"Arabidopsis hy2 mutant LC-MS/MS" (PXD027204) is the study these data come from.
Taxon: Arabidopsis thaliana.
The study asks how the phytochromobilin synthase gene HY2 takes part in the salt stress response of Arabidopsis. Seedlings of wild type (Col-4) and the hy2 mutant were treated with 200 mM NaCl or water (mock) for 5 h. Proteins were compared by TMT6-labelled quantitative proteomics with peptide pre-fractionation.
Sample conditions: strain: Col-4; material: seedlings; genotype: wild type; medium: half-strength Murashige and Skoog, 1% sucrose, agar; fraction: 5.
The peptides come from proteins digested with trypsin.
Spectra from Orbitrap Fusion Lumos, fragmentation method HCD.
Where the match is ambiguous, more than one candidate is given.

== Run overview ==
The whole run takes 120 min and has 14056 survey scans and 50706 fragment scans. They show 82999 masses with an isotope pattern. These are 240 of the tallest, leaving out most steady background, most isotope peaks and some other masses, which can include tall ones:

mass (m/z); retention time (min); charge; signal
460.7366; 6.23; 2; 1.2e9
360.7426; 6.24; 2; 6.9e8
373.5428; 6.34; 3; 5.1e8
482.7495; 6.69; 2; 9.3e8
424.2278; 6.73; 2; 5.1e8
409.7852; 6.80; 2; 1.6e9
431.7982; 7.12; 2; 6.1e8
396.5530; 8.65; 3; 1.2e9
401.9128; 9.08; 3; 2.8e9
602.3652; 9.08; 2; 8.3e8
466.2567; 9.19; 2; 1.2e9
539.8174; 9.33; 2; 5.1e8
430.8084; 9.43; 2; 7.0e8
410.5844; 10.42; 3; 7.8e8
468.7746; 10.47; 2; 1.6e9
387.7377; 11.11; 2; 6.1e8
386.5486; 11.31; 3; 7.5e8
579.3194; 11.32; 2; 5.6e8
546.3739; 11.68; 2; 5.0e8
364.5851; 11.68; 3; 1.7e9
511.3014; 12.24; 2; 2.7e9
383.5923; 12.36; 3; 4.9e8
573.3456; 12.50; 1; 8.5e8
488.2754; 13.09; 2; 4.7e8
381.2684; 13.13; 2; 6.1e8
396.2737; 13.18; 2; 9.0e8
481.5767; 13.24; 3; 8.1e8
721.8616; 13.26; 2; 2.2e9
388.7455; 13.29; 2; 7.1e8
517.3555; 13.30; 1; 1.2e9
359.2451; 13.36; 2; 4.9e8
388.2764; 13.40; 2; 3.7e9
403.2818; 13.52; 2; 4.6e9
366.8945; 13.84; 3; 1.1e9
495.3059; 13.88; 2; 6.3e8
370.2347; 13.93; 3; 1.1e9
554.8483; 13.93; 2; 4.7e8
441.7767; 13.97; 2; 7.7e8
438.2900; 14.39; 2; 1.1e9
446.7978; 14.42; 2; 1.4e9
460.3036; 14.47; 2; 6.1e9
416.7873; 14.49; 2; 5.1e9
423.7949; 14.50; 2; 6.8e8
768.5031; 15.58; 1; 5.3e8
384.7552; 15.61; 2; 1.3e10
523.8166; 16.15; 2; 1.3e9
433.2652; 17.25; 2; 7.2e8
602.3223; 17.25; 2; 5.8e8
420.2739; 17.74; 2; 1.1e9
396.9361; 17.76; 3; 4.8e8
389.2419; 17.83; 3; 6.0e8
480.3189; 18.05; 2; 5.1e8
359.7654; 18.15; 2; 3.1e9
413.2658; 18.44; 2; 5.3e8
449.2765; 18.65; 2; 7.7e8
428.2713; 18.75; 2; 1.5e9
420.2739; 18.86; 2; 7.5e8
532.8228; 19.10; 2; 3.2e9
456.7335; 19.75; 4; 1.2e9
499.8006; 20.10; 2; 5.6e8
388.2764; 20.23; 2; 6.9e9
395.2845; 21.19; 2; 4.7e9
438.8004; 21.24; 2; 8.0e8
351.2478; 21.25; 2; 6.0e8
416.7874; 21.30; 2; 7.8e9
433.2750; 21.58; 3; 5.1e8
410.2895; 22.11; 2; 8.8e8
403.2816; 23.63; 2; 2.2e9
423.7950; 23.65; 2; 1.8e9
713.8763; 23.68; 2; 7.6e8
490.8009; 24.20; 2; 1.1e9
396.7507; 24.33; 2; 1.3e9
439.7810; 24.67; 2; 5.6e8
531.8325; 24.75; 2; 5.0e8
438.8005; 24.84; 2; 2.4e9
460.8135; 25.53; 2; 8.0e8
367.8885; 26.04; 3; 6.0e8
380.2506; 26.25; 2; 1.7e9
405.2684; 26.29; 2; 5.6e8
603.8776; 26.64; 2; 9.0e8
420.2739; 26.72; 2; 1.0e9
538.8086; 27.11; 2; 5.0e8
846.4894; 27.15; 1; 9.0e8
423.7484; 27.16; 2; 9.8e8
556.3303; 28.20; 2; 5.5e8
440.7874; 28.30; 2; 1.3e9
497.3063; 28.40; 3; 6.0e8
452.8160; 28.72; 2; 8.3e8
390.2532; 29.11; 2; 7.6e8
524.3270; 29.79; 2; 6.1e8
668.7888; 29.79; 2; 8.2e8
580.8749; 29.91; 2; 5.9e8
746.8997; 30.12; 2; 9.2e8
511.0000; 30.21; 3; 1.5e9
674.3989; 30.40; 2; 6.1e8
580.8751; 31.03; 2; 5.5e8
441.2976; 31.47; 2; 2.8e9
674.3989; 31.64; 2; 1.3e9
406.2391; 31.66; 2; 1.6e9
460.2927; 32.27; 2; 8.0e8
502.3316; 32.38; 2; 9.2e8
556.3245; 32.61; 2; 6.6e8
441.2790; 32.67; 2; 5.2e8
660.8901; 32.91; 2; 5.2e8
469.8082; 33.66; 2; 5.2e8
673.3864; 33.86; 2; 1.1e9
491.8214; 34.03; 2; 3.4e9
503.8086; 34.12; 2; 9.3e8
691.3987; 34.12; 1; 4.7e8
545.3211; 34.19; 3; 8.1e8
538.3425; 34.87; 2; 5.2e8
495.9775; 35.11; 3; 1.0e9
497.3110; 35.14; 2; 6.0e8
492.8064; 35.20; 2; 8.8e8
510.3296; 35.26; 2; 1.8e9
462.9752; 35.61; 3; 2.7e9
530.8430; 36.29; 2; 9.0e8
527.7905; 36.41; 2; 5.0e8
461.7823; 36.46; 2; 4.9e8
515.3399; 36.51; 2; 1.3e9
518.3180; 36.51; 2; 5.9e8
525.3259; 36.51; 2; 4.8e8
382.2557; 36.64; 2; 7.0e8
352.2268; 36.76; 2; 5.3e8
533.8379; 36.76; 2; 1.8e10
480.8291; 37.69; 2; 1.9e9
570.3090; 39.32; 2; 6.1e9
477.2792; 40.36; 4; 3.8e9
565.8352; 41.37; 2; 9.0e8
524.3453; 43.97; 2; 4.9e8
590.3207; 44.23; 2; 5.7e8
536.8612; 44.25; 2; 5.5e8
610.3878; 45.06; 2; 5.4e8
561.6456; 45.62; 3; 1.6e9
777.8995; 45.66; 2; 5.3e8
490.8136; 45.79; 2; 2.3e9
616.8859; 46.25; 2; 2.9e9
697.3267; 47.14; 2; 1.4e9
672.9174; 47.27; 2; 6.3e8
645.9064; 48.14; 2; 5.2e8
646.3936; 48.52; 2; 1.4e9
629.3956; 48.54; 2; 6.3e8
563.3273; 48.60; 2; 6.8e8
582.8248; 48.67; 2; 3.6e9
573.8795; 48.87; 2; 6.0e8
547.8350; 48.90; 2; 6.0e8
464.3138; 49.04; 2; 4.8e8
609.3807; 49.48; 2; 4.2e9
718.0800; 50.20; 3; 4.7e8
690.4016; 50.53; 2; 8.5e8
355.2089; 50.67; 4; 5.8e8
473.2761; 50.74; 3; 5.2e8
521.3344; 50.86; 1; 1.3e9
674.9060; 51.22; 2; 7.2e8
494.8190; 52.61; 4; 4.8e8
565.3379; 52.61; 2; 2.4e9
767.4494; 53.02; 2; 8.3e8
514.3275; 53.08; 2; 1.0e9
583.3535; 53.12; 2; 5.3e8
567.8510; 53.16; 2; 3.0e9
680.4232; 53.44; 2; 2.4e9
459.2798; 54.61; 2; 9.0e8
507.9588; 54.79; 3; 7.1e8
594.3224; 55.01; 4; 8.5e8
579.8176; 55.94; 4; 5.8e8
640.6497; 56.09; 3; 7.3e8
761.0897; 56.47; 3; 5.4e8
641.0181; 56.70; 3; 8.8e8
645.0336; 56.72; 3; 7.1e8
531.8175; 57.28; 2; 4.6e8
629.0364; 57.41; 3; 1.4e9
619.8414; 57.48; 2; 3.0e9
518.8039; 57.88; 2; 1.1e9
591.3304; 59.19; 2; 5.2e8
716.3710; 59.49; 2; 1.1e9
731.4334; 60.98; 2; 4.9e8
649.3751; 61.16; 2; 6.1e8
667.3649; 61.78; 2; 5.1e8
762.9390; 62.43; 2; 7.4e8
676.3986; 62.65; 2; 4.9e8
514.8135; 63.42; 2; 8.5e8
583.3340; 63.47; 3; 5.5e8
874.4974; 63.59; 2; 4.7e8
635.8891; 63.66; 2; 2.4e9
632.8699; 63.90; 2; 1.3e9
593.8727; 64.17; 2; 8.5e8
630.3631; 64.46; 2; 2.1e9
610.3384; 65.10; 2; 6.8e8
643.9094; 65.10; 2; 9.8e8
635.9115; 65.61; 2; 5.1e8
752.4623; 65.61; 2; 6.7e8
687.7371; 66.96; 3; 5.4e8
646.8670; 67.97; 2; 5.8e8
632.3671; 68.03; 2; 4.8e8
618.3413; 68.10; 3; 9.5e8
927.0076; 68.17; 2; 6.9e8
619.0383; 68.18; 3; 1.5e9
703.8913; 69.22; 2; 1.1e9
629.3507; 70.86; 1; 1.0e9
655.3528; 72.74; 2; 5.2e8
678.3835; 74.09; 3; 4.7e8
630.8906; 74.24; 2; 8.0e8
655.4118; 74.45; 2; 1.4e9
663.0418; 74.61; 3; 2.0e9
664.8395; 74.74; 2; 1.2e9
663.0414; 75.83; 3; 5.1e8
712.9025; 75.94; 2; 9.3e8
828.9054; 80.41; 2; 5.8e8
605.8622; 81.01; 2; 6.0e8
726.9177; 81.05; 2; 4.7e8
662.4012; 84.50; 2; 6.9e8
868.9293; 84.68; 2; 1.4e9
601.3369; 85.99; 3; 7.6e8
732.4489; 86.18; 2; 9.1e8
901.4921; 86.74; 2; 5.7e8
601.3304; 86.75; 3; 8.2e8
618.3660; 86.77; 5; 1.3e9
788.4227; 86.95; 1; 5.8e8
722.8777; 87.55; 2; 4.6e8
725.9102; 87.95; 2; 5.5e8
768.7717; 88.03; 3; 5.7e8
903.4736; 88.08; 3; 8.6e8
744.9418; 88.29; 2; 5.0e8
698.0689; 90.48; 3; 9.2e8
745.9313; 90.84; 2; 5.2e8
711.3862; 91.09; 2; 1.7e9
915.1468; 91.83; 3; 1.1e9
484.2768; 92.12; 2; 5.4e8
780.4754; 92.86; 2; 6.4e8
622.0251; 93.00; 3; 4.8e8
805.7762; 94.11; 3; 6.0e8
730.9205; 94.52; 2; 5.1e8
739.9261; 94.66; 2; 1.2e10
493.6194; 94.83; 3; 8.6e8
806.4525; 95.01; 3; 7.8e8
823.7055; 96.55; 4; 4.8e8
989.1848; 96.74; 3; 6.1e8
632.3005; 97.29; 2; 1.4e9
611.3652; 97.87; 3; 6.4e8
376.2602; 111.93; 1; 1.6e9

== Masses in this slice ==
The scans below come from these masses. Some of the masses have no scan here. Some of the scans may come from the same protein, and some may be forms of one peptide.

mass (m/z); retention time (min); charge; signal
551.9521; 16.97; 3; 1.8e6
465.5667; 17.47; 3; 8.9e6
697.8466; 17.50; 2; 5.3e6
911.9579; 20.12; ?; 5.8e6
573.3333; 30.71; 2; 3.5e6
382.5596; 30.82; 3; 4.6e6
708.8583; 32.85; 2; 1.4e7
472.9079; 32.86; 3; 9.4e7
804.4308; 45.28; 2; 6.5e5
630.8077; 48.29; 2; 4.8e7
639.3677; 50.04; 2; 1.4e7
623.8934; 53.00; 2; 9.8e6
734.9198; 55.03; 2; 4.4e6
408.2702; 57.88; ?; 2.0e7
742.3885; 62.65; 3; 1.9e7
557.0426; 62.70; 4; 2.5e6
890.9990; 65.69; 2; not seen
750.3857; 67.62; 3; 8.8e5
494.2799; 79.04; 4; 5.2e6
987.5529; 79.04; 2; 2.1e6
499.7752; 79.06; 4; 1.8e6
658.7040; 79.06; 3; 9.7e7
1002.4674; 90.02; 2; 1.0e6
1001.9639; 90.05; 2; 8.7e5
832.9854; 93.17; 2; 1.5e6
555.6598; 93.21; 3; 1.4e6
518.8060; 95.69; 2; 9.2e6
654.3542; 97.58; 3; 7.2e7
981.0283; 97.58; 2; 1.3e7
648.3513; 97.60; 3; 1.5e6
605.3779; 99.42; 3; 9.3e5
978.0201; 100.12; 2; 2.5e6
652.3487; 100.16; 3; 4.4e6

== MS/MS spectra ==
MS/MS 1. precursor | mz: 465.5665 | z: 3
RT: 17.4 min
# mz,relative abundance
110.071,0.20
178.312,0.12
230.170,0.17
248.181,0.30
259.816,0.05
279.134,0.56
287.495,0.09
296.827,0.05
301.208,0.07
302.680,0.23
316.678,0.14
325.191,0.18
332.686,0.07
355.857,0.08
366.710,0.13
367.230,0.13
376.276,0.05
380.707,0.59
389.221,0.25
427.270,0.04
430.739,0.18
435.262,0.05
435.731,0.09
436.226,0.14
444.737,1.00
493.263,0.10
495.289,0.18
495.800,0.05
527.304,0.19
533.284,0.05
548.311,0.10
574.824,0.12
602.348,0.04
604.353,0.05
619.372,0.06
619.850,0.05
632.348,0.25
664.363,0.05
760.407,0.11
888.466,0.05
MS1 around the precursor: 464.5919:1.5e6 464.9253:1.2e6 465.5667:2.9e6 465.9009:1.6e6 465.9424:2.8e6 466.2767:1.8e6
Labelled peaks: y(2) 279.13, b(1) 367.23, b(2) 495.29, b(3) 632.35, b(3)++ 316.68, b(4) 760.41, b(4)++ 380.71, b(5) 888.47, b(5)++ 444.74, b(6)++ 493.26, b(5)-H2O++ 435.73, b(5)-NH3++ 436.23, a(3) 604.35, Imm-H 110.07, whole tag 230.17
What it could be:
* [TMT6plex]-HQHQQPMPY	high
From: Polyadenylate-binding protein 4 (PAB4, O22173)

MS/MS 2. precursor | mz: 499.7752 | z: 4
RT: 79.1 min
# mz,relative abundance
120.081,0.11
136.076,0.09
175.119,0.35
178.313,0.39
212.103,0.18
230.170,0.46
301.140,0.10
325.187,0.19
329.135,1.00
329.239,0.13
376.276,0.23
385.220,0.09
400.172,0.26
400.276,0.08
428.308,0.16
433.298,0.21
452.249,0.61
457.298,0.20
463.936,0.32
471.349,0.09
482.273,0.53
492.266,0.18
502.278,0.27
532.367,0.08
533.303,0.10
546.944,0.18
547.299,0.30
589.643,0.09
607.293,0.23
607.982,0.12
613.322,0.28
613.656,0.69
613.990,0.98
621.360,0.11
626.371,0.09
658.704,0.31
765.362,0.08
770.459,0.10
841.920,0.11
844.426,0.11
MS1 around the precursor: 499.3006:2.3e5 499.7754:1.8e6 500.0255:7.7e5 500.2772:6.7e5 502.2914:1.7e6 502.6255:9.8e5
Labelled peaks: none made
What it could be: not identified

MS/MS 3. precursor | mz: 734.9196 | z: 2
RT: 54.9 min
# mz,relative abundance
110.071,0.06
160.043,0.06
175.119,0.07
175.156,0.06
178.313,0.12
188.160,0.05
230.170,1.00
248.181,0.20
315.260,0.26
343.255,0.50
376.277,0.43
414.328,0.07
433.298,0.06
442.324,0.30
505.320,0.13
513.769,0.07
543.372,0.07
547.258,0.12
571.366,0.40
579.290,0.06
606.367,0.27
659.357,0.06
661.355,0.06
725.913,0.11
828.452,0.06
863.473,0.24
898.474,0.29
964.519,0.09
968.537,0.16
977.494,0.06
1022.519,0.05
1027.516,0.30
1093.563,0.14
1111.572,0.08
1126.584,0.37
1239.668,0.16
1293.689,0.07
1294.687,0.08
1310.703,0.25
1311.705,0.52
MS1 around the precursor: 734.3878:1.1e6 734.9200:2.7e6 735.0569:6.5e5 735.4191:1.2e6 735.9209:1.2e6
Labelled peaks: y(1) 376.28, y(2) 505.32, y(3) 606.37, y(5) 898.47, y(6) 1027.52, y(7) 1126.58, b(1) 343.26, b(2) 442.32, b(3) 571.37, b(5) 863.47, b(6) 964.52, b(7) 1093.56, a(1) 315.26, a(2) 414.33, a(3) 543.37, precursor-H2O++ 725.91, whole tag 230.17
What it could be:
* [TMT6plex]-LVEYETEK[TMT6plex]	high
From: NAC domain containing protein 52 (NAC052, Q9SQY0)

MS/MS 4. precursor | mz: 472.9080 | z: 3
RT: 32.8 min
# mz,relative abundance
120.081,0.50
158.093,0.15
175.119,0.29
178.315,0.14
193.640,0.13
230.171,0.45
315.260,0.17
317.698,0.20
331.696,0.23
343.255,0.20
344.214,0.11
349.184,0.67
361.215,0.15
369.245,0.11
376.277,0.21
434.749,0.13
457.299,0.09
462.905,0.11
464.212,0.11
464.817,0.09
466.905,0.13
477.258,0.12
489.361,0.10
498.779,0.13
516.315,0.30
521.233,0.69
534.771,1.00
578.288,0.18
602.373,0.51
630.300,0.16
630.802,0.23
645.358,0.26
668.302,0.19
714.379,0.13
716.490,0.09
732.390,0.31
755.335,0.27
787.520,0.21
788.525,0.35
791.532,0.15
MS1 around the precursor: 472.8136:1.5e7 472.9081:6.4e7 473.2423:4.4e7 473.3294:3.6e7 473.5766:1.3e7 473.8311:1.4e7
Labelled peaks: y(1) 175.12, y(3) 349.18, y(4) 464.21, y(5) 521.23, y(6) 668.30, y(7) 755.34, b(1)++ 193.64, b(3)++ 331.70, b(6)++ 477.26, b(7)++ 534.77, b(8)++ 578.29, y(1)-NH3 158.09, b(2)-NH3 516.32, b(3)-NH3 645.36, b(4)-NH3 732.39, precursor-H2O+++ 466.91, Imm-F 120.08, whole tag 230.17
What it could be:
* [TMT6plex]-RFESFGDSSR	high
From: Proteasome subunit alpha type-1-A (PAF1, P34066)

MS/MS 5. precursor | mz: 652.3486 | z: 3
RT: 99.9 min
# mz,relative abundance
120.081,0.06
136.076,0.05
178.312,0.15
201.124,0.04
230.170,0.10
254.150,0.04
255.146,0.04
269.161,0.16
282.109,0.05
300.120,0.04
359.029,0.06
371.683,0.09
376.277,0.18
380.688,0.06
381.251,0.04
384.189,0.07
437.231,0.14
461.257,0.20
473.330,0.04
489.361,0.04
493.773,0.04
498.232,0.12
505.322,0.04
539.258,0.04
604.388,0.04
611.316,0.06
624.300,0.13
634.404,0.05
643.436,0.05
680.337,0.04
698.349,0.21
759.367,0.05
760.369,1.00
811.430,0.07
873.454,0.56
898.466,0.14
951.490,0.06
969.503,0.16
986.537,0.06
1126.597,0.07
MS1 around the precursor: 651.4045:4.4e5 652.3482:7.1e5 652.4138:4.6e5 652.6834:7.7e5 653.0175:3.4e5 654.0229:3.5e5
Labelled peaks: y(2) 269.16, y(3) 384.19, y(4) 498.23, y(5) 611.32, y(6) 698.35, y(7) 811.43, y(8) 898.47, y(9) 969.50, b(3) 461.26, b(6) 760.37, b(7) 873.45, b(8) 986.54, y(6)-H2O 680.34, y(9)-H2O 951.49, b(10)-H2O 1126.60, int. SL 201.12, int. PSD-H2O 282.11, int. PSD 300.12, whole tag 230.17
What it could be:
* [TMT6plex]-SGSPSDLLASLSINDHL	high
From: Polyadenylate-binding protein 4 (PAB4, O22173)

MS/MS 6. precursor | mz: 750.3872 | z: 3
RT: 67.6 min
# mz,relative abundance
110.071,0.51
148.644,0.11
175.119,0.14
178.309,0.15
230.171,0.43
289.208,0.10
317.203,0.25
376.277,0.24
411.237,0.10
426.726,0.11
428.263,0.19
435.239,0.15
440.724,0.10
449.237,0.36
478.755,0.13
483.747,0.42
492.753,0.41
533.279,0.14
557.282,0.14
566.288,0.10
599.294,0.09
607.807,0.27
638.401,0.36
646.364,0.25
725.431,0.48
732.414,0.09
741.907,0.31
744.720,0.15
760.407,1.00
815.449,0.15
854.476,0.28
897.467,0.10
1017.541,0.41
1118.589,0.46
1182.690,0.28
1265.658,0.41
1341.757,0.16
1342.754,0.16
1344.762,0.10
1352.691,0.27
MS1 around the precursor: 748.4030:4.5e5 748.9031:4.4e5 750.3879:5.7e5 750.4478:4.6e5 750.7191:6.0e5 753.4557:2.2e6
Labelled peaks: y(1) 175.12, y(4) 428.26, y(6) 638.40, y(7) 725.43, y(8) 854.48, y(9) 1017.54, y(10) 1118.59, y(11) 1265.66, y(12) 1352.69, b(1) 317.20, b(3) 533.28, b(4) 646.36, b(5) 760.41, b(6) 897.47, b(6)++ 449.24, b(7)++ 492.75, b(8)++ 566.29, y(4)-NH3 411.24, b(6)-NH3++ 440.72, b(7)-H2O++ 483.75, b(8)-H2O++ 557.28, b(9)-H2O++ 607.81, a(1) 289.21, a(5) 732.41, precursor-NH3+++ 744.72, Imm-H 110.07, whole tag 230.17
What it could be:
* [TMT6plex]-SESINHSFTYESPLPVGR	high
From: Proteasome subunit alpha type-1-A (PAF1, P34066) (or a close relative)

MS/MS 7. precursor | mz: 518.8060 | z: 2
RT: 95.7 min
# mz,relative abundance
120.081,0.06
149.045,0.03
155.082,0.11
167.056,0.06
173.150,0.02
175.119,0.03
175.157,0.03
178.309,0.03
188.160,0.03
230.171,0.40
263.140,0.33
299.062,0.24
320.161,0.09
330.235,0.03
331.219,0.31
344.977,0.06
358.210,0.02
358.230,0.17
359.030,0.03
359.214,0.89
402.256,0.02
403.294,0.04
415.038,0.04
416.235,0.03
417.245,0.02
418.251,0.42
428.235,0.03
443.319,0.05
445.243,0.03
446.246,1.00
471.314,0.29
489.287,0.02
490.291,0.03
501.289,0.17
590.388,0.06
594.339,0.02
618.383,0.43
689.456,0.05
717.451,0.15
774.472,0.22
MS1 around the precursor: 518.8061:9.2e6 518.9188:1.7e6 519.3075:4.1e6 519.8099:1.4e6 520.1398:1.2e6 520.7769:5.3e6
Labelled peaks: y(2) 263.14, y(3) 320.16, b(1) 358.23, b(2) 471.31, b(3) 618.38, b(4) 717.45, b(5) 774.47, a(1) 330.24, a(2) 443.32, a(3) 590.39, a(4) 689.46, Imm-F 120.08, whole tag 230.17
What it could be:
* [TMT6plex]-QIFVGPF	fairly high
From: Polyadenylate-binding protein 4 (PAB4, O22173)

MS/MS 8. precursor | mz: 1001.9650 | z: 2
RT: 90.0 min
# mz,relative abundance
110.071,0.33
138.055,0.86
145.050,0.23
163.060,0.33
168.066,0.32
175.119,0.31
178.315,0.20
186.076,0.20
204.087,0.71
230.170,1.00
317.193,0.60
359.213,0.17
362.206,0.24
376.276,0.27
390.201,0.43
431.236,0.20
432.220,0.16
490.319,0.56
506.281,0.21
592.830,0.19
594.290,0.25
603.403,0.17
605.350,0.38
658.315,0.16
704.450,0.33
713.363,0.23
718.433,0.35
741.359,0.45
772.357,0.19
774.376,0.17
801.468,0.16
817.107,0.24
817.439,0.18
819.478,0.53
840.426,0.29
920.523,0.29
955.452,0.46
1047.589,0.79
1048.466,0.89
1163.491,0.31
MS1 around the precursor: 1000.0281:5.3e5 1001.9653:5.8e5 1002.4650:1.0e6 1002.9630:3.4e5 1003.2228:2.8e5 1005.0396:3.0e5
Labelled peaks: y(1) 175.12, y(3) 317.19, y(4) 432.22, y(6) 658.32, y(7) 772.36, y(9) 1048.47, y(10) 1163.49, b(1) 390.20, b(3) 594.29, b(4) 741.36, b(5) 840.43, b(6) 955.45, a(1) 362.21, a(4) 713.36, whole tag 230.17
What it could be:
* [TMT6plex]-C[Carbamidomethyl]FGFVN[Deamidated]FENPEDAAR	high
From: Polyadenylate-binding protein 4 (PAB4, O22173)

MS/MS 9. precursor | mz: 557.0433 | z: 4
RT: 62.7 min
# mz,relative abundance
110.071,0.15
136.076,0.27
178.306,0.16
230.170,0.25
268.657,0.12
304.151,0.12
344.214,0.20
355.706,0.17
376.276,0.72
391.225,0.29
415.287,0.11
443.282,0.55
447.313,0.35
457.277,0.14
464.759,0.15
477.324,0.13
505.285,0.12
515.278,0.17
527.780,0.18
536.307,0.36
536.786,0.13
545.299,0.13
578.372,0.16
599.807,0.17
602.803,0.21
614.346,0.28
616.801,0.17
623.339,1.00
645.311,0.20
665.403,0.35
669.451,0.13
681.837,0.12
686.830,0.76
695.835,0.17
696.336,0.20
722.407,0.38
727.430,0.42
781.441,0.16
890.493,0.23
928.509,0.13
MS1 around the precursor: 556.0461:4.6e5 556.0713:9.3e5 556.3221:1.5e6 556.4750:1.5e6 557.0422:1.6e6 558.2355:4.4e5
Labelled peaks: y(1) 376.28, y(2) 536.31, y(2)++ 268.66, y(3) 623.34, y(4) 722.41, b(4)++ 355.71, b(5) 781.44, b(5)++ 391.23, b(6) 928.51, b(6)++ 464.76, b(8)++ 536.79, b(9)++ 616.80, b(10)++ 645.31, b(11)++ 695.84, b(8)-H2O++ 527.78, b(11)-H2O++ 686.83, Imm-H 110.07, whole tag 230.17, b(11)++ 13C 696.34
What it could be:
* [TMT6plex]-TLHEAFSGC[Carbamidomethyl]GTIVSC[Carbamidomethyl]K[TMT6plex]	high
From: Polyadenylate-binding protein 4 (PAB4, O22173)
Looks chimeric with: [TMT6plex]-GNNVLYISTTK[TMT6plex], charge 3, m/z 556.66; its peaks: y(2) 477.32, b(3) 515.28, y(3) 578.37, b(4) 614.35, y(4) 665.40, b(5) 727.43, b(6) 890.49

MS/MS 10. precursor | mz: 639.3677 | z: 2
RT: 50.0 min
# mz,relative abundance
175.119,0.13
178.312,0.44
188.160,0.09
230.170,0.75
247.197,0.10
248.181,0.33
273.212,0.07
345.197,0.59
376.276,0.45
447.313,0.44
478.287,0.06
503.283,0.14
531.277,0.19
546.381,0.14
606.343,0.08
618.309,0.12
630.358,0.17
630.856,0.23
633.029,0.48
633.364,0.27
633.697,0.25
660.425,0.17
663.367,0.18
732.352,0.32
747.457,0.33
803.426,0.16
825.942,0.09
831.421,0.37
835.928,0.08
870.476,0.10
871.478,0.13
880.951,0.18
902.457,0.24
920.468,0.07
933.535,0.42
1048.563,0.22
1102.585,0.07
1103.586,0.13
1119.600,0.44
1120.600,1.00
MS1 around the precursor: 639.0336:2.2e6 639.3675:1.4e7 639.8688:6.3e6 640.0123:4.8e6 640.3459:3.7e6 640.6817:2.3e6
Labelled peaks: y(1) 376.28, y(2) 447.31, y(3) 546.38, y(4) 660.43, y(5) 747.46, y(6) 933.54, b(1) 345.20, b(2) 531.28, b(3) 618.31, b(4) 732.35, b(5) 831.42, b(6) 902.46, a(2) 503.28, a(5) 803.43, precursor-H2O++ 630.36, precursor-NH3++ 630.86, whole tag 230.17
What it could be:
* [TMT6plex]-DWSNVAK[TMT6plex]	high
From: Transmembrane emp24 domain-containing protein p24delta7 (At1g14010, Q8GYG1)

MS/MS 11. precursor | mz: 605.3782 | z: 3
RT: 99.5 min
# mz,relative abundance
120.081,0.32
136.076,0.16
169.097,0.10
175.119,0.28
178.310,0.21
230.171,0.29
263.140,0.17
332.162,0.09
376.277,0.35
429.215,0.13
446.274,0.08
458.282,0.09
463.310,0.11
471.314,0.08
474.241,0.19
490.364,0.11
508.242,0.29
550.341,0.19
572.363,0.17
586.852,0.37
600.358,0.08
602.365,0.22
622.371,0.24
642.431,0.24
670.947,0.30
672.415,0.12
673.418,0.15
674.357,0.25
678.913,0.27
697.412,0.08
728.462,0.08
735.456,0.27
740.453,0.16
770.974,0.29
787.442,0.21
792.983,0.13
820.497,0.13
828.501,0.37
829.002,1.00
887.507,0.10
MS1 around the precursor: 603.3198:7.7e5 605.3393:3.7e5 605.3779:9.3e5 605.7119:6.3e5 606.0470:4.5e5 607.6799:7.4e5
Labelled peaks: y(1) 175.12, y(6) 642.43, y(10)++ 670.95, y(11)++ 728.46, b(2) 474.24, b(6)++ 586.85, b(7)++ 622.37, b(8)++ 678.91, b(9)++ 735.46, b(10)++ 770.97, whole tag 230.17
What it could be:
* [TMT6plex]-EDLIK[TMT6plex]DAILAVR	high
From: Proteasome subunit alpha type-1-A (PAF1, P34066)
Looks chimeric with: [TMT6plex]-LTDDILSEFSSK[TMT6plex], charge 3, m/z 605.01; its peaks: y(1) 376.28, y(2) 463.31, y(3) 550.34, b(4) 674.36, y(4) 697.41, b(5) 787.44

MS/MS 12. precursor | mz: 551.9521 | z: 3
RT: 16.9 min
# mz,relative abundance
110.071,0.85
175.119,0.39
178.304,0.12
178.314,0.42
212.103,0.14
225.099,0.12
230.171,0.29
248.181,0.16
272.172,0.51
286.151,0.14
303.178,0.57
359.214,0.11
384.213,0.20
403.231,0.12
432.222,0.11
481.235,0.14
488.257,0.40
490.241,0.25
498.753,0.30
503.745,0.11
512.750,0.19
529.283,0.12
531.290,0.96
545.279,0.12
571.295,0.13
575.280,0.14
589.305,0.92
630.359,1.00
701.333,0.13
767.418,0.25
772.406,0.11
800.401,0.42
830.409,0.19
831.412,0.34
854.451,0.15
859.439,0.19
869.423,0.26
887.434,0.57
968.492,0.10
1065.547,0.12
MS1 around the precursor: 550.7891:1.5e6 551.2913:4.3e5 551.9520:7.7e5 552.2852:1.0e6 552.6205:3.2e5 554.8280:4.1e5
Labelled peaks: y(1) 175.12, y(2) 303.18, y(3) 432.22, y(4) 531.29, y(5) 630.36, y(6) 767.42, y(6)++ 384.21, y(7) 854.45, y(8) 968.49, y(9) 1065.55, b(1) 359.21, b(2) 488.26, b(3) 589.31, b(5) 800.40, b(6) 887.43, b(7)++ 512.75, y(2)-NH3 286.15, b(3)-H2O 571.30, b(6)-H2O 869.42, b(7)-H2O++ 503.75, a(5) 772.41, a(6) 859.44, int. PN 212.10, int. SH 225.10, Imm-H 110.07, whole tag 230.17
What it could be:
* [TMT6plex]-EETPNSHVVEQR	high
From: Protein unc-50 homolog (C24_LOCUS7751, A0A5S9WYI3)

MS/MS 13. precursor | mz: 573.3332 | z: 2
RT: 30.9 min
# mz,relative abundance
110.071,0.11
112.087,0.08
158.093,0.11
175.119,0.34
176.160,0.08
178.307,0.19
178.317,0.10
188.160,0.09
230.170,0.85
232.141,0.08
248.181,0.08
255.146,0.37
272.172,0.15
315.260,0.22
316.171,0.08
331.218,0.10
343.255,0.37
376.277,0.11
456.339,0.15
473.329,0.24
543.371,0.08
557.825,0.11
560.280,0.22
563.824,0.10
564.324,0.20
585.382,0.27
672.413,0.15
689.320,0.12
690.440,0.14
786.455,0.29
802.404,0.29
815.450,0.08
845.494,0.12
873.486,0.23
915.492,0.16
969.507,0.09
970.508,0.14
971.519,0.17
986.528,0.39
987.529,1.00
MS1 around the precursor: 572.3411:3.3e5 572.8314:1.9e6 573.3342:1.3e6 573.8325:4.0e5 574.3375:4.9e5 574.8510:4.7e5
Labelled peaks: y(1) 175.12, y(2) 272.17, y(5) 560.28, y(6) 689.32, y(7) 802.40, b(1) 343.26, b(2) 456.34, b(3) 585.38, b(4) 672.41, b(5) 786.46, b(6) 873.49, y(1)-NH3 158.09, y(2)-NH3 255.15, a(1) 315.26, a(6) 845.49, precursor-H2O++ 563.82, Imm-R-NH3 112.09, whole tag 230.17, precursor-H2O++ 13C 564.32
What it could be:
* [TMT6plex]-LLESNSPR via the M+1 peak	fairly high
* [TMT6plex]-TLVFHSGR	very low
From: Nuclear pore complex protein NUP155 (NUP155, F4HXV6)

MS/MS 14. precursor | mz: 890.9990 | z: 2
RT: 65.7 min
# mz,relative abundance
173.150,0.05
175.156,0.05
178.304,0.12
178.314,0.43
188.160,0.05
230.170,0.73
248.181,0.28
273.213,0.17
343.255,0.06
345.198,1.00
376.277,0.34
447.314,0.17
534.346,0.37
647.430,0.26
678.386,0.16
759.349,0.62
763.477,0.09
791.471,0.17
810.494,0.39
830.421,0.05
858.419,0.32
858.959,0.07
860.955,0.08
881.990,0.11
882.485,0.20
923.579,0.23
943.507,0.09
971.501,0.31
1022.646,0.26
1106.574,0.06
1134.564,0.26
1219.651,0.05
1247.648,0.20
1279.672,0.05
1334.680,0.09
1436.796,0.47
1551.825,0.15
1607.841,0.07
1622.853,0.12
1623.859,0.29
Labelled peaks: y(1) 376.28, y(2) 447.31, y(3) 534.35, y(4) 647.43, y(5) 810.49, y(6) 923.58, y(7) 1022.65, y(11) 1436.80, b(1) 345.20, b(5) 759.35, b(6) 858.42, b(7) 971.50, b(8) 1134.56, b(9) 1247.65, b(10) 1334.68, a(6) 830.42, a(7) 943.51, a(8) 1106.57, a(9) 1219.65, precursor-H2O++ 881.99, precursor-NH3++ 882.49, whole tag 230.17
What it could be:
* [TMT6plex]-N[Deamidated]GNQDVIYLSAK[TMT6plex]	low
* [TMT6plex]-N[Deamidated]GNQDVLYLSAK[TMT6plex]	low
From: Beta-adaptin-like protein B (BETAB-AD, Q9SUS3) (or a close relative)

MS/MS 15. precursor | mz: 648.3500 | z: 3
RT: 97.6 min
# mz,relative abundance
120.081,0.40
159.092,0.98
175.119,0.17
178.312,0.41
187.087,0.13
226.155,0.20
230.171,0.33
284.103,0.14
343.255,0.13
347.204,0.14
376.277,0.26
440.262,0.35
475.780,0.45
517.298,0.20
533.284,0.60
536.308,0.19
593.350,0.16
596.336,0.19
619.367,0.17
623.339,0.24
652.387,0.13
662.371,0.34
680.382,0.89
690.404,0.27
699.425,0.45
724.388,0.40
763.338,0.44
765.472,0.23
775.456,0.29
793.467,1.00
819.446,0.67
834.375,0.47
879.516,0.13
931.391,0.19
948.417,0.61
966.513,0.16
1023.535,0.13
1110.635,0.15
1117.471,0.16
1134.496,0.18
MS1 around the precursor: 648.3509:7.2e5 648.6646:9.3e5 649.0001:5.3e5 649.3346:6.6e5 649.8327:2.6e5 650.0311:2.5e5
Labelled peaks: y(1) 376.28, y(2) 536.31, y(3) 623.34, y(4) 724.39, b(3) 619.37, b(4) 690.40, b(5) 819.45, b(6) 966.51, b(7) 1023.54, Imm-F 120.08, whole tag 230.17
What it could be:
* [TMT6plex]-ELFAEFGT[Dehydrated]ITSC[Carbamidomethyl]K[TMT6plex]	fairly high
From: Polyadenylate-binding protein 4 (PAB4, O22173)

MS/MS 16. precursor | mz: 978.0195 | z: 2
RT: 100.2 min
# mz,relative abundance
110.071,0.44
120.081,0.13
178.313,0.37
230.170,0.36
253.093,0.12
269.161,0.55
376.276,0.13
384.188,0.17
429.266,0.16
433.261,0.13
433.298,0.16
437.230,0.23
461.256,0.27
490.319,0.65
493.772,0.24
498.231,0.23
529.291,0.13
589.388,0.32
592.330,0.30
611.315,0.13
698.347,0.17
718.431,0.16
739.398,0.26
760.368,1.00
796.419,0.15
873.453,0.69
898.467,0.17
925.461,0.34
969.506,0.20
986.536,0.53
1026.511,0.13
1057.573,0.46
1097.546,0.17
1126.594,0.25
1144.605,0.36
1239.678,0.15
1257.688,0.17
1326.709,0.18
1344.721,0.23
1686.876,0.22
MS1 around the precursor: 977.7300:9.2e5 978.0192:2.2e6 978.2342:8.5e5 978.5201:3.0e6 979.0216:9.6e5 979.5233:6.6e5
The same neutral mass as scan 5, in a different charge state and at about the same time. The peaks in common include scan 5's b(8), y(2), y(3), y(4), y(5), y(6), y(8) and y(9).
Labelled peaks: y(2) 269.16, y(3) 384.19, y(4) 498.23, y(5) 611.32, y(6) 698.35, y(8) 898.47, y(9) 969.51, b(3) 461.26, b(6) 760.37, b(7) 873.45, b(8) 986.54, b(9) 1057.57, b(10) 1144.61, b(11) 1257.69, b(12) 1344.72, b(15) 1686.88, b(10)-H2O 1126.59, b(11)-H2O 1239.68, b(12)-H2O 1326.71, a(3) 433.26, int. DH 253.09, Imm-H 110.07, whole tag 230.17
What it could be:
* [TMT6plex]-SGSPSDLLASLSINDHL	high
From: Polyadenylate-binding protein 4 (PAB4, O22173)

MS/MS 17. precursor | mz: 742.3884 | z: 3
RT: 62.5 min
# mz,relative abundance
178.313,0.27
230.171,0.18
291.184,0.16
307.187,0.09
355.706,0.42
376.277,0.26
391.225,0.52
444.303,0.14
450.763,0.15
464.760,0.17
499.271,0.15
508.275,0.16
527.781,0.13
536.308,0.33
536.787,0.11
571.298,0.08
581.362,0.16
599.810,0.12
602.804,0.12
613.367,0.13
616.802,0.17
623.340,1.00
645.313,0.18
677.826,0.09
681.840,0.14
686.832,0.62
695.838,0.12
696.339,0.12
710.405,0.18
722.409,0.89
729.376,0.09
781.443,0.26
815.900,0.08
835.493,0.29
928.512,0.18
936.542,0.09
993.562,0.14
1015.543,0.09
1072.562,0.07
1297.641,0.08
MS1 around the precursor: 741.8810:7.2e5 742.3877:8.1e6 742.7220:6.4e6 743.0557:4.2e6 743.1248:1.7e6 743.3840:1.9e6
Same neutral mass as scan 9, in a different charge state and at about the same time. The peaks in common include that scan's b(8)++, b(9)++, b(10)++, b(11)++, y(1), y(2), y(3) and y(4).
Labelled peaks: y(1) 376.28, y(2) 536.31, y(3) 623.34, y(4) 722.41, y(5) 835.49, y(6) 936.54, y(7) 993.56, y(10) 1297.64, b(2) 444.30, b(3) 581.36, b(3)++ 291.18, b(4) 710.41, b(4)++ 355.71, b(5) 781.44, b(5)++ 391.23, b(6) 928.51, b(6)++ 464.76, b(7) 1015.54, b(7)++ 508.28, b(8) 1072.56, b(8)++ 536.79, b(9)++ 616.80, b(10)++ 645.31, b(11)++ 695.84, b(7)-H2O++ 499.27, b(8)-H2O++ 527.78, b(11)-H2O++ 686.83, whole tag 230.17, b(11)++ 13C 696.34
What it could be:
* [TMT6plex]-TLHEAFSGC[Carbamidomethyl]GTIVSC[Carbamidomethyl]K[TMT6plex]	high
From: Polyadenylate-binding protein 4 (PAB4, O22173)

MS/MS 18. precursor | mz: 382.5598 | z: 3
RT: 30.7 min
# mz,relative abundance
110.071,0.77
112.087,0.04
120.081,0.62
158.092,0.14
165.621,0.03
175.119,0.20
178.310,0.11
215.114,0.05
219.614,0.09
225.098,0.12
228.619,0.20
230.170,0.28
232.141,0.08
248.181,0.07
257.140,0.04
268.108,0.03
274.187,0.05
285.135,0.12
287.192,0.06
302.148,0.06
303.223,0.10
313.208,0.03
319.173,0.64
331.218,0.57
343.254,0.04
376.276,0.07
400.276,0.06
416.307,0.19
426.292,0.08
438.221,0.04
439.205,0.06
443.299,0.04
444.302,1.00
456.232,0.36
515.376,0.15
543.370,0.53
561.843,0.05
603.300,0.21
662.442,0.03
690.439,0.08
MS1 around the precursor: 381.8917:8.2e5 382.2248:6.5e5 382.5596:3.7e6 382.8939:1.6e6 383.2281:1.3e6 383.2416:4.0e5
Labelled peaks: y(1) 175.12, y(2) 232.14, y(3) 319.17, y(4) 456.23, y(4)++ 228.62, y(5) 603.30, b(1) 331.22, b(2) 444.30, b(3) 543.37, b(4) 690.44, y(1)-NH3 158.09, y(2)-NH3 215.11, y(4)-H2O 438.22, y(4)-NH3 439.21, y(4)-H2O++ 219.61, b(2)-H2O 426.29, a(1) 303.22, a(2) 416.31, a(3) 515.38, a(4) 662.44, int. HS 225.10, int. FH-CO 257.14, int. FH 285.14, Imm-H 110.07, Imm-R-NH3 112.09, Imm-F 120.08, whole tag 230.17
What it could be:
* [TMT6plex]-TLVFHSGR	high
From: NAC domain containing protein 52 (NAC052, Q9SQY0) (or a close relative)

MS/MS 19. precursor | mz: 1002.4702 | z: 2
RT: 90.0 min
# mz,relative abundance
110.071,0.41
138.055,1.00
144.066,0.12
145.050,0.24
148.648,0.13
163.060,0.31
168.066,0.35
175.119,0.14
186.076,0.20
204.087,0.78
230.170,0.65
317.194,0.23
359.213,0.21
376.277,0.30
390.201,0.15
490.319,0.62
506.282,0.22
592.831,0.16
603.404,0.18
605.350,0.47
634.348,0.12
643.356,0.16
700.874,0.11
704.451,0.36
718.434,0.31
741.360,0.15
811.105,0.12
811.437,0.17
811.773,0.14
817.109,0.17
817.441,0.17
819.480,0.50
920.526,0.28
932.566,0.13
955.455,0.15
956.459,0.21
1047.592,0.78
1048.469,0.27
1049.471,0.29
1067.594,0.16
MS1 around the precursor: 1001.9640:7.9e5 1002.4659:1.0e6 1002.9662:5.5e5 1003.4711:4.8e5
Labelled peaks: y(1) 175.12, y(3) 317.19, y(9) 1048.47, b(1) 390.20, b(4) 741.36, b(6) 955.46, whole tag 230.17, b(6) 13C 956.46, y(9) 13C 1049.47
What it could be:
* [TMT6plex]-C[Carbamidomethyl]FGFVN[Deamidated]FENPEDAAR via the M+1 peak	low
From: Polyadenylate-binding protein 4 (PAB4, O22173), if the peptide is right

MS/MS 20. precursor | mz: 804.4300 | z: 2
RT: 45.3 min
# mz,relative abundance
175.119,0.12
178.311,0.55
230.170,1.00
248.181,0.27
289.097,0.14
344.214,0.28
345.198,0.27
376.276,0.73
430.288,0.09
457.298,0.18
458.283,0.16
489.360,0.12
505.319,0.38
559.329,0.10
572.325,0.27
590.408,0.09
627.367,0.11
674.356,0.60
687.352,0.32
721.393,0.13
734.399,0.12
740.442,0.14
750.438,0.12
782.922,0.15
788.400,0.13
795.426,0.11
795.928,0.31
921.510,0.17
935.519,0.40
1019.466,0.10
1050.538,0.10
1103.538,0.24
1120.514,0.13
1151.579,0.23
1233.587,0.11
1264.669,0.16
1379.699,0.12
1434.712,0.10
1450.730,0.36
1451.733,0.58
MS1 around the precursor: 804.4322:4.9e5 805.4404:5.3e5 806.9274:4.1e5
Labelled peaks: y(1) 376.28, y(2) 505.32, y(4) 721.39, y(6) 921.51, b(1) 344.21, b(2) 457.30, b(3) 572.33, b(4) 687.35, b(5) 788.40, b(8) 1103.54, precursor-H2O++ 795.43, whole tag 230.17
What it could be:
* [TMT6plex]-NLDDTVTDEK[TMT6plex]	high
From: Polyadenylate-binding protein 4 (PAB4, O22173)

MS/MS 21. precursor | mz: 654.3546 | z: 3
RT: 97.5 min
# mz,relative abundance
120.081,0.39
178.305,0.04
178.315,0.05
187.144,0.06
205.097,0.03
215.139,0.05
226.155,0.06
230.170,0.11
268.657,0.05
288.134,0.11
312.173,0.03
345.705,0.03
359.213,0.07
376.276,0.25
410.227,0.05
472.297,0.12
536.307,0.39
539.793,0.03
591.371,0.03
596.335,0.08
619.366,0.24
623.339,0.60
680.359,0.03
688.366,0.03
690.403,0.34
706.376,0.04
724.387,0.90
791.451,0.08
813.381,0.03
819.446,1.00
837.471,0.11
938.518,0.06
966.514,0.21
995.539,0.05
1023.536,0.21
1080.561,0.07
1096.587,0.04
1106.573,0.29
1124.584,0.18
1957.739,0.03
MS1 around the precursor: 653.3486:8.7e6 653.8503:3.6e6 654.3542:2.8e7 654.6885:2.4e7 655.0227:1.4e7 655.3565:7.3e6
Relative to scan 15, this peptide measures about 18.01 Da heavier. Shared peaks include that scan's b(4), b(5), b(6), b(7), y(1), y(2), y(3) and y(4).
Labelled peaks: y(1) 376.28, y(2) 536.31, y(2)++ 268.66, y(3) 623.34, y(3)++ 312.17, y(4) 724.39, y(5) 837.47, y(6) 938.52, y(7) 995.54, b(1) 359.21, b(2) 472.30, b(3) 619.37, b(4) 690.40, b(5) 819.45, b(6) 966.51, b(7) 1023.54, b(8) 1124.58, y(4)-H2O 706.38, b(8)-H2O 1106.57, a(3) 591.37, a(5) 791.45, a(8) 1096.59, int. TI-CO 187.14, int. FG 205.10, int. TI 215.14, Imm-F 120.08, whole tag 230.17
What it could be:
* [TMT6plex]-ELFAEFGTITSC[Carbamidomethyl]K[TMT6plex]	high
From: Polyadenylate-binding protein 4 (PAB4, O22173)

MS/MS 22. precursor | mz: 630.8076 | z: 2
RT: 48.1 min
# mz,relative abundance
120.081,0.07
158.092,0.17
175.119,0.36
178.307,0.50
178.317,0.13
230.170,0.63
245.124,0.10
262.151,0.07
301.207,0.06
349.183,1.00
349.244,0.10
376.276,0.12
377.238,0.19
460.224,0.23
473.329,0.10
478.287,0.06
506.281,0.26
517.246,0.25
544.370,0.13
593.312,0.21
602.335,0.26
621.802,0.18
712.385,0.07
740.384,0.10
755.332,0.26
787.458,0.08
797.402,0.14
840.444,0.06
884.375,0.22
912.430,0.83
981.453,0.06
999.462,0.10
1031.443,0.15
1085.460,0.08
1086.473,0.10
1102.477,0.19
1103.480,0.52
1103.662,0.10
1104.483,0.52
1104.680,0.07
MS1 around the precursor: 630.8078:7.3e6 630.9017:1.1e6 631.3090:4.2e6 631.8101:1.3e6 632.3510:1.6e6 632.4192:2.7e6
Against scan 4, the neutral mass is about 156.10 Da lighter. The peaks in common include scan 4's y(1), y(3) and y(7).
Labelled peaks: y(1) 175.12, y(2) 262.15, y(3) 349.18, y(7) 755.33, y(8) 884.38, b(1) 377.24, b(2) 506.28, b(3) 593.31, b(4) 740.38, b(5) 797.40, b(6) 912.43, b(7) 999.46, y(1)-NH3 158.09, y(2)-NH3 245.12, b(7)-H2O 981.45, a(1) 349.24, a(2) 478.29, a(4) 712.39, precursor-H2O++ 621.80, Imm-F 120.08, whole tag 230.17
What it could be:
* [TMT6plex]-FESFGDSSR	high
From: Proteasome subunit alpha type-1-A (PAF1, P34066)

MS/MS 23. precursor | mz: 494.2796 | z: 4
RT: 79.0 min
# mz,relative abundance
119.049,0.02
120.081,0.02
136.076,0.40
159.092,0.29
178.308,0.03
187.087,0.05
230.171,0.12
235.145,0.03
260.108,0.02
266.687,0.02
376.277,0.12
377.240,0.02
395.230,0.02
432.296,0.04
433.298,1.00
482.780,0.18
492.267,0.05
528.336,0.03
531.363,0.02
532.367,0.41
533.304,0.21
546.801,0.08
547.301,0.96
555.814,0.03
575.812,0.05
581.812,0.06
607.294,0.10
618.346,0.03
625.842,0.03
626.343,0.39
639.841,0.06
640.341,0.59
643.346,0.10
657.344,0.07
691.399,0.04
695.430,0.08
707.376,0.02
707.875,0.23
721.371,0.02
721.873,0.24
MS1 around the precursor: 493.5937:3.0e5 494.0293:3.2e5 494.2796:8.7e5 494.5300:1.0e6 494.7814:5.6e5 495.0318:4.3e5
Labelled peaks: y(1) 376.28, y(2) 433.30, y(3) 532.37, y(3)++ 266.69, y(4) 695.43, b(1) 377.24, b(2) 492.27, b(3) 607.29, b(4)++ 482.78, b(5)++ 547.30, b(6)++ 640.34, b(7)++ 721.87, Imm-F 120.08, Imm-Y 136.08, Imm-W 159.09, whole tag 230.17
What it could be:
* [TMT6plex]-FDDK[TMT6plex]EWYVGK[TMT6plex]	high
From: Polyadenylate-binding protein 4 (PAB4, O22173)

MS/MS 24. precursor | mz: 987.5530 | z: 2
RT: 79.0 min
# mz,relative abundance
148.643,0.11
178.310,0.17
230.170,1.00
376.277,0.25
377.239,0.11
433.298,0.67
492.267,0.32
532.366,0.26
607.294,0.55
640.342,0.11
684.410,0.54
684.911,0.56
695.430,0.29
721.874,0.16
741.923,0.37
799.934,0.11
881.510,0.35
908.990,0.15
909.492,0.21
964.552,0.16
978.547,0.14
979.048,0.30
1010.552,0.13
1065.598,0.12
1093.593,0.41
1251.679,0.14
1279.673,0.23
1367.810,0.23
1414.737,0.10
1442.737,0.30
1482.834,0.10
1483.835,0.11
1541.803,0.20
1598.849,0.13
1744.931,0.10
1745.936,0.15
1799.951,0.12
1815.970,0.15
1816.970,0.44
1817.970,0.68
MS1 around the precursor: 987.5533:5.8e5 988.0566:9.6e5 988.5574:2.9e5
The same neutral mass as scan 23, at another charge and at about the same time. The peaks in common include scan 23's b(2), b(3), b(6)++, b(7)++, y(1), y(2), y(3) and y(4).
Labelled peaks: y(1) 376.28, y(2) 433.30, y(3) 532.37, y(4) 695.43, y(5) 881.51, y(6) 1010.55, y(7) 1367.81, y(7)++ 684.41, y(8) 1482.83, y(8)++ 741.92, b(1) 377.24, b(2) 492.27, b(3) 607.29, b(4) 964.55, b(5) 1093.59, b(6) 1279.67, b(6)++ 640.34, b(7) 1442.74, b(7)++ 721.87, b(8) 1541.80, a(5) 1065.60, a(6) 1251.68, a(7) 1414.74, precursor-H2O++ 978.55, precursor-NH3++ 979.05, whole tag 230.17, y(7)++ 13C 684.91, y(8) 13C 1483.84
What it could be:
* [TMT6plex]-FDDK[TMT6plex]EWYVGK[TMT6plex]	high
From: Polyadenylate-binding protein 4 (PAB4, O22173)

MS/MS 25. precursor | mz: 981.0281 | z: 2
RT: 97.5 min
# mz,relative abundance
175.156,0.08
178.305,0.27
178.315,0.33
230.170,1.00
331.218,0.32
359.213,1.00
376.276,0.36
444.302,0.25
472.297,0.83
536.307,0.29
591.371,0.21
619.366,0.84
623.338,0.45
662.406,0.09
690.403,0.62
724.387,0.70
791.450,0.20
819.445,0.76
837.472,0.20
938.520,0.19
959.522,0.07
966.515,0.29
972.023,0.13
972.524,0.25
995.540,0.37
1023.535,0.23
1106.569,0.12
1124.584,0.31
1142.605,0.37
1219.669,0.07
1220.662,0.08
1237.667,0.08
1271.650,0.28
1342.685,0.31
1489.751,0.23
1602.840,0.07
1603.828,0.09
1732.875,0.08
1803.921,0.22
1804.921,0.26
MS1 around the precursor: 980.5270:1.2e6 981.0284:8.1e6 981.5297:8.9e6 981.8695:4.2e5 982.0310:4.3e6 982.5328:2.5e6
Same neutral mass as scan 21, in a different charge state and at about the same time. The peaks in common include that scan's b(8), y(1), y(2), y(3), y(4), y(5), y(6) and y(7).
Labelled peaks: y(1) 376.28, y(2) 536.31, y(3) 623.34, y(4) 724.39, y(5) 837.47, y(6) 938.52, y(7) 995.54, y(8) 1142.61, y(9) 1271.65, y(10) 1342.69, y(11) 1489.75, y(12) 1602.84, b(1) 359.21, b(2) 472.30, b(3) 619.37, b(4) 690.40, b(5) 819.45, b(6) 966.52, b(7) 1023.54, b(8) 1124.58, b(9) 1237.67, b(8)-H2O 1106.57, a(1) 331.22, a(2) 444.30, a(3) 591.37, a(4) 662.41, a(5) 791.45, precursor-H2O++ 972.02, whole tag 230.17, precursor-H2O++ 13C 972.52
What it could be:
* [TMT6plex]-ELFAEFGTITSC[Carbamidomethyl]K[TMT6plex]	high
From: Polyadenylate-binding protein 4 (PAB4, O22173)

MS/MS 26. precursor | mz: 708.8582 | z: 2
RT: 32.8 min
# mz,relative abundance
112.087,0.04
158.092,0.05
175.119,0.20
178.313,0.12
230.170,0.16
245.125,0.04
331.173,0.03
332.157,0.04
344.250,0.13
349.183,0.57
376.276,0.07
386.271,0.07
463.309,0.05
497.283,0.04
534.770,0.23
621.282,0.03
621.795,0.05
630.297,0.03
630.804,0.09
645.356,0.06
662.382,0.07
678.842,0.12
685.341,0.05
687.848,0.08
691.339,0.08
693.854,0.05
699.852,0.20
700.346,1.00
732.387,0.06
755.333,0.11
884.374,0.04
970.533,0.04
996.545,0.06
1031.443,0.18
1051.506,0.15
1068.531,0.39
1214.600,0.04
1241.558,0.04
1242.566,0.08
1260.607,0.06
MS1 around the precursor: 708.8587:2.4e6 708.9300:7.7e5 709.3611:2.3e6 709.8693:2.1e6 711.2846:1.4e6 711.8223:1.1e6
The same neutral mass as scan 4, in a different charge state and at about the same time. Recurring here: scan 4's b(7)++, y(1), y(3) and y(7).
Labelled peaks: y(1) 175.12, y(3) 349.18, y(7) 755.33, y(8) 884.37, y(9) 1031.44, b(1) 386.27, b(3) 662.38, b(7) 1068.53, b(7)++ 534.77, y(1)-NH3 158.09, y(2)-NH3 245.13, y(3)-H2O 331.17, y(3)-NH3 332.16, b(3)-NH3 645.36, b(4)-NH3 732.39, b(7)-NH3 1051.51, precursor-H2O++ 699.85, precursor-NH3++ 700.35, Imm-R-NH3 112.09, whole tag 230.17
What it could be:
* [TMT6plex]-RFESFGDSSR	high
From: Proteasome subunit alpha type-1-A (PAF1, P34066)

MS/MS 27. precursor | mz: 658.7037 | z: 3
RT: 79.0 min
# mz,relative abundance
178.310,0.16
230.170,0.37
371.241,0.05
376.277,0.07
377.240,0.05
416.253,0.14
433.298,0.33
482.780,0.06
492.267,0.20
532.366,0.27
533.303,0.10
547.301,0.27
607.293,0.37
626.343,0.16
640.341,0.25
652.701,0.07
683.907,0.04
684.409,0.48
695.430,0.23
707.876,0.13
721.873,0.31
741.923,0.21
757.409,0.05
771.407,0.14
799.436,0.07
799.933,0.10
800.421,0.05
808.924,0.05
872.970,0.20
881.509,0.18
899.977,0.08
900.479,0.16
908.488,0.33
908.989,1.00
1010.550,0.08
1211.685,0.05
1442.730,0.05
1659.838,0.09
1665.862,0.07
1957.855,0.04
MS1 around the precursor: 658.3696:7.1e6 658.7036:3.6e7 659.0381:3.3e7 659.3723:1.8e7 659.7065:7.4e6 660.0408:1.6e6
Same neutral mass as scan 23, in a different charge state and at about the same time. Shared peaks include scan 23's b(4)++, b(5)++, b(6)++, b(7)++, y(1), y(2), y(3) and y(4).
Labelled peaks: y(1) 376.28, y(2) 433.30, y(3) 532.37, y(4) 695.43, y(5) 881.51, y(6) 1010.55, y(7)++ 684.41, y(8)++ 741.92, y(9)++ 799.44, b(1) 377.24, b(2) 492.27, b(3) 607.29, b(4)++ 482.78, b(5)++ 547.30, b(6)++ 640.34, b(7) 1442.73, b(7)++ 721.87, b(8)++ 771.41, precursor-H2O+++ 652.70, whole tag 230.17, y(9)++ 13C 799.93
What it could be:
* [TMT6plex]-FDDK[TMT6plex]EWYVGK[TMT6plex]	high
From: Polyadenylate-binding protein 4 (PAB4, O22173)

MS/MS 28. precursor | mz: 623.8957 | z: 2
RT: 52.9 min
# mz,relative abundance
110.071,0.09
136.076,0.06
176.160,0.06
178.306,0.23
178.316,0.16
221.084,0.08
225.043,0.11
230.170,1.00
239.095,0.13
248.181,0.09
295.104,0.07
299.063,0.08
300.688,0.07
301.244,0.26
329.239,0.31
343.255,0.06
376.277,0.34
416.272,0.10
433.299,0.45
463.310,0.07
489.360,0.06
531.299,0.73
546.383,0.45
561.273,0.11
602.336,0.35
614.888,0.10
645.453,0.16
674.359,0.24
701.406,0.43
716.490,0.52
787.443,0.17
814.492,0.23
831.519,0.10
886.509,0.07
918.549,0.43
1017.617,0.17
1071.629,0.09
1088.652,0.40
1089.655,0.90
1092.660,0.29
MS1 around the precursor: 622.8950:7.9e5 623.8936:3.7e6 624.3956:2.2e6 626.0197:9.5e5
Labelled peaks: y(1) 376.28, y(2) 433.30, y(3) 546.38, y(4) 645.45, y(5) 716.49, y(6) 831.52, y(7) 918.55, b(1) 329.24, b(2) 416.27, b(3) 531.30, b(4) 602.34, b(5) 701.41, b(6) 814.49, a(1) 301.24, precursor-H2O++ 614.89, whole tag 230.17
What it could be:
* [TMT6plex]-VSDAVLGK[TMT6plex]	high
From: Sorting nexin 1 (SNX1, Q9FG38)

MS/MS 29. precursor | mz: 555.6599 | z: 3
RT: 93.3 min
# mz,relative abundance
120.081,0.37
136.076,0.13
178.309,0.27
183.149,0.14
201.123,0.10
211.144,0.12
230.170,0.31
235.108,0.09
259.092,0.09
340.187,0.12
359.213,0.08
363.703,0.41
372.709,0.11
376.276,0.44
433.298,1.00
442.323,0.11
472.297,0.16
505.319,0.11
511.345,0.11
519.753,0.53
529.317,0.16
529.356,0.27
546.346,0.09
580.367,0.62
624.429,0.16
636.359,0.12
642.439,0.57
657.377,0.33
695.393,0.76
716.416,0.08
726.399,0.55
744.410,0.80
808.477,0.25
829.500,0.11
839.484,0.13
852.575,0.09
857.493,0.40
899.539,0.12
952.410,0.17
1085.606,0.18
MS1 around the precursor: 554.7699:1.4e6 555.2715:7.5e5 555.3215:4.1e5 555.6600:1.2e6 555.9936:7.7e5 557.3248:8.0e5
Labelled peaks: y(1) 376.28, y(2) 433.30, y(3) 580.37, y(4) 695.39, y(5) 808.48, b(1) 359.21, b(2) 472.30, b(3) 529.32, b(4) 657.38, b(5) 744.41, b(6) 857.49, b(8) 1085.61, b(5)-H2O 726.40, b(6)-H2O 839.48, a(5) 716.42, a(6) 829.50, int. SL 201.12, Imm-F 120.08, whole tag 230.17
What it could be:
* [TMT6plex]-ELGQSLLDFGK[TMT6plex]	high
From: Sorting nexin 1 (SNX1, Q9FG38)

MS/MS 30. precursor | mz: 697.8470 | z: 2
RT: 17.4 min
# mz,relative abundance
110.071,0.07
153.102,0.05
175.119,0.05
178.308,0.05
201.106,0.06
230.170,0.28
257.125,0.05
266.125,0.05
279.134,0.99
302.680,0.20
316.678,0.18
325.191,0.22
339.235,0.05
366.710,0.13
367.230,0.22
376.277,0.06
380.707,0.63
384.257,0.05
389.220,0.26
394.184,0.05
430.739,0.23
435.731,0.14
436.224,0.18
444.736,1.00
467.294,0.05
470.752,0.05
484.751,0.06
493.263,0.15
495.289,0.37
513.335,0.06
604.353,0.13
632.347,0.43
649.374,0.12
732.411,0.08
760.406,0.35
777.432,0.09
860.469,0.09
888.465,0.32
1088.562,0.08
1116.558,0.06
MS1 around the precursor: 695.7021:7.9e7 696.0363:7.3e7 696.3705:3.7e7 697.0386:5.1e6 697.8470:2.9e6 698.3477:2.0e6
Same neutral mass as scan 1, at another charge and at about the same time. The peaks in common include scan 1's b(2), b(3), b(4), b(4)++, b(5), b(5)++, b(6)++ and y(2).
Labelled peaks: y(2) 279.13, b(1) 367.23, b(2) 495.29, b(3) 632.35, b(4) 760.41, b(4)++ 380.71, b(5) 888.47, b(5)++ 444.74, b(6)++ 493.26, b(7) 1116.56, b(5)-H2O++ 435.73, b(5)-NH3++ 436.22, b(6)-NH3++ 484.75, a(1) 339.24, a(2) 467.29, a(3) 604.35, a(4) 732.41, a(5) 860.47, a(7) 1088.56, int. QQ 257.13, int. QH 266.13, int. QHQ 394.18, Imm-H 110.07, whole tag 230.17
What it could be:
* [TMT6plex]-HQHQQPMPY	high
From: Polyadenylate-binding protein 4 (PAB4, O22173)

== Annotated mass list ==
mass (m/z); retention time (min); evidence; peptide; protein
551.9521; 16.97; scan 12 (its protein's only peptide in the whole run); [TMT6plex]-EETPNSHVVEQR; Protein unc-50 homolog (A0A5S9WYI3) (rests on one peptide)
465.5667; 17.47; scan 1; [TMT6plex]-HQHQQPMPY; PAB4
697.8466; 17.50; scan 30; [TMT6plex]-HQHQQPMPY; PAB4
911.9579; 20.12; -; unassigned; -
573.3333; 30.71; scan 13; [TMT6plex]-LLESNSPR via the M+1 peak; NUP155
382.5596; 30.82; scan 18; [TMT6plex]-TLVFHSGR; NAC052 (or a close relative)
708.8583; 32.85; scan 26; [TMT6plex]-RFESFGDSSR; PAF1
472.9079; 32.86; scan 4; [TMT6plex]-RFESFGDSSR; PAF1
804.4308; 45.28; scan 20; [TMT6plex]-NLDDTVTDEK[TMT6plex]; PAB4
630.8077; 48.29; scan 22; [TMT6plex]-FESFGDSSR; PAF1
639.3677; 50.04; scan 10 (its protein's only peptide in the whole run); [TMT6plex]-DWSNVAK[TMT6plex]; At1g14010 (rests on one peptide)
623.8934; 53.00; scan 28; [TMT6plex]-VSDAVLGK[TMT6plex]; SNX1
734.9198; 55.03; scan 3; [TMT6plex]-LVEYETEK[TMT6plex]; NAC052
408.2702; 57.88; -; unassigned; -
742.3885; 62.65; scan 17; [TMT6plex]-TLHEAFSGC[Carbamidomethyl]GTIVSC[Carbamidomethyl]K[TMT6plex]; PAB4
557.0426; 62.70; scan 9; [TMT6plex]-TLHEAFSGC[Carbamidomethyl]GTIVSC[Carbamidomethyl]K[TMT6plex]; PAB4
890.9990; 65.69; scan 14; [TMT6plex]-N[Deamidated]GNQDVIYLSAK[TMT6plex] (I or L uncertain); BETAB-AD (or a close relative)
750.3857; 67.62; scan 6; [TMT6plex]-SESINHSFTYESPLPVGR; PAF1 (or a close relative)
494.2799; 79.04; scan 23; [TMT6plex]-FDDK[TMT6plex]EWYVGK[TMT6plex]; PAB4
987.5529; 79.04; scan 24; [TMT6plex]-FDDK[TMT6plex]EWYVGK[TMT6plex]; PAB4
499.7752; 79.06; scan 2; unassigned; -
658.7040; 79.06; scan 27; [TMT6plex]-FDDK[TMT6plex]EWYVGK[TMT6plex]; PAB4
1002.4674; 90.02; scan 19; [TMT6plex]-C[Carbamidomethyl]FGFVN[Deamidated]FENPEDAAR via the M+1 peak (uncertain); PAB4, if the peptide is right
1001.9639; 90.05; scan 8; [TMT6plex]-C[Carbamidomethyl]FGFVN[Deamidated]FENPEDAAR; PAB4
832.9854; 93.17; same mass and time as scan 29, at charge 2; [TMT6plex]-ELGQSLLDFGK[TMT6plex]; SNX1
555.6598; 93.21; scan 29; [TMT6plex]-ELGQSLLDFGK[TMT6plex]; SNX1
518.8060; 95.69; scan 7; [TMT6plex]-QIFVGPF; PAB4
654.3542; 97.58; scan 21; [TMT6plex]-ELFAEFGTITSC[Carbamidomethyl]K[TMT6plex]; PAB4
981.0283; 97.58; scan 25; [TMT6plex]-ELFAEFGTITSC[Carbamidomethyl]K[TMT6plex]; PAB4
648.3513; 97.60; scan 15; [TMT6plex]-ELFAEFGT[Dehydrated]ITSC[Carbamidomethyl]K[TMT6plex]; PAB4
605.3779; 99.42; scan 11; [TMT6plex]-EDLIK[TMT6plex]DAILAVR; PAF1
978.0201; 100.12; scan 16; [TMT6plex]-SGSPSDLLASLSINDHL; PAB4
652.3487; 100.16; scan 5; [TMT6plex]-SGSPSDLLASLSINDHL; PAB4

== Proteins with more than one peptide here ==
- Scans 1, 5, 7, 8, 9, 15, 16, 17, 20, 21, 23, 24, 25, 27 and 30: 8 peptides of Polyadenylate-binding protein 4 (PAB4, O22173). These scans cover residues 149-164, 203-209, 266-280, 290-299, 334-343, 346-358, 503-511 and 646-662 of its 662 residues. Scan 19 may belong here too.
- Scans 3 and 18: 2 peptides of NAC domain containing protein 52 (NAC052, Q9SQY0). These scans cover residues 131-138 and 154-161 of its 451 residues. 1 of the peptides could also come from a close relative.
- Scans 4, 6, 11, 22 and 26: 4 peptides of Proteasome subunit alpha type-1-A (PAF1, P34066). These scans cover residues 90-107 and 175-196 of its 278 residues. 1 of the peptides could also come from a close relative.
- Scans 28 and 29: 2 peptides of Sorting nexin 1 (SNX1, Q9FG38). These scans cover residues 171-178 and 219-229 of its 402 residues.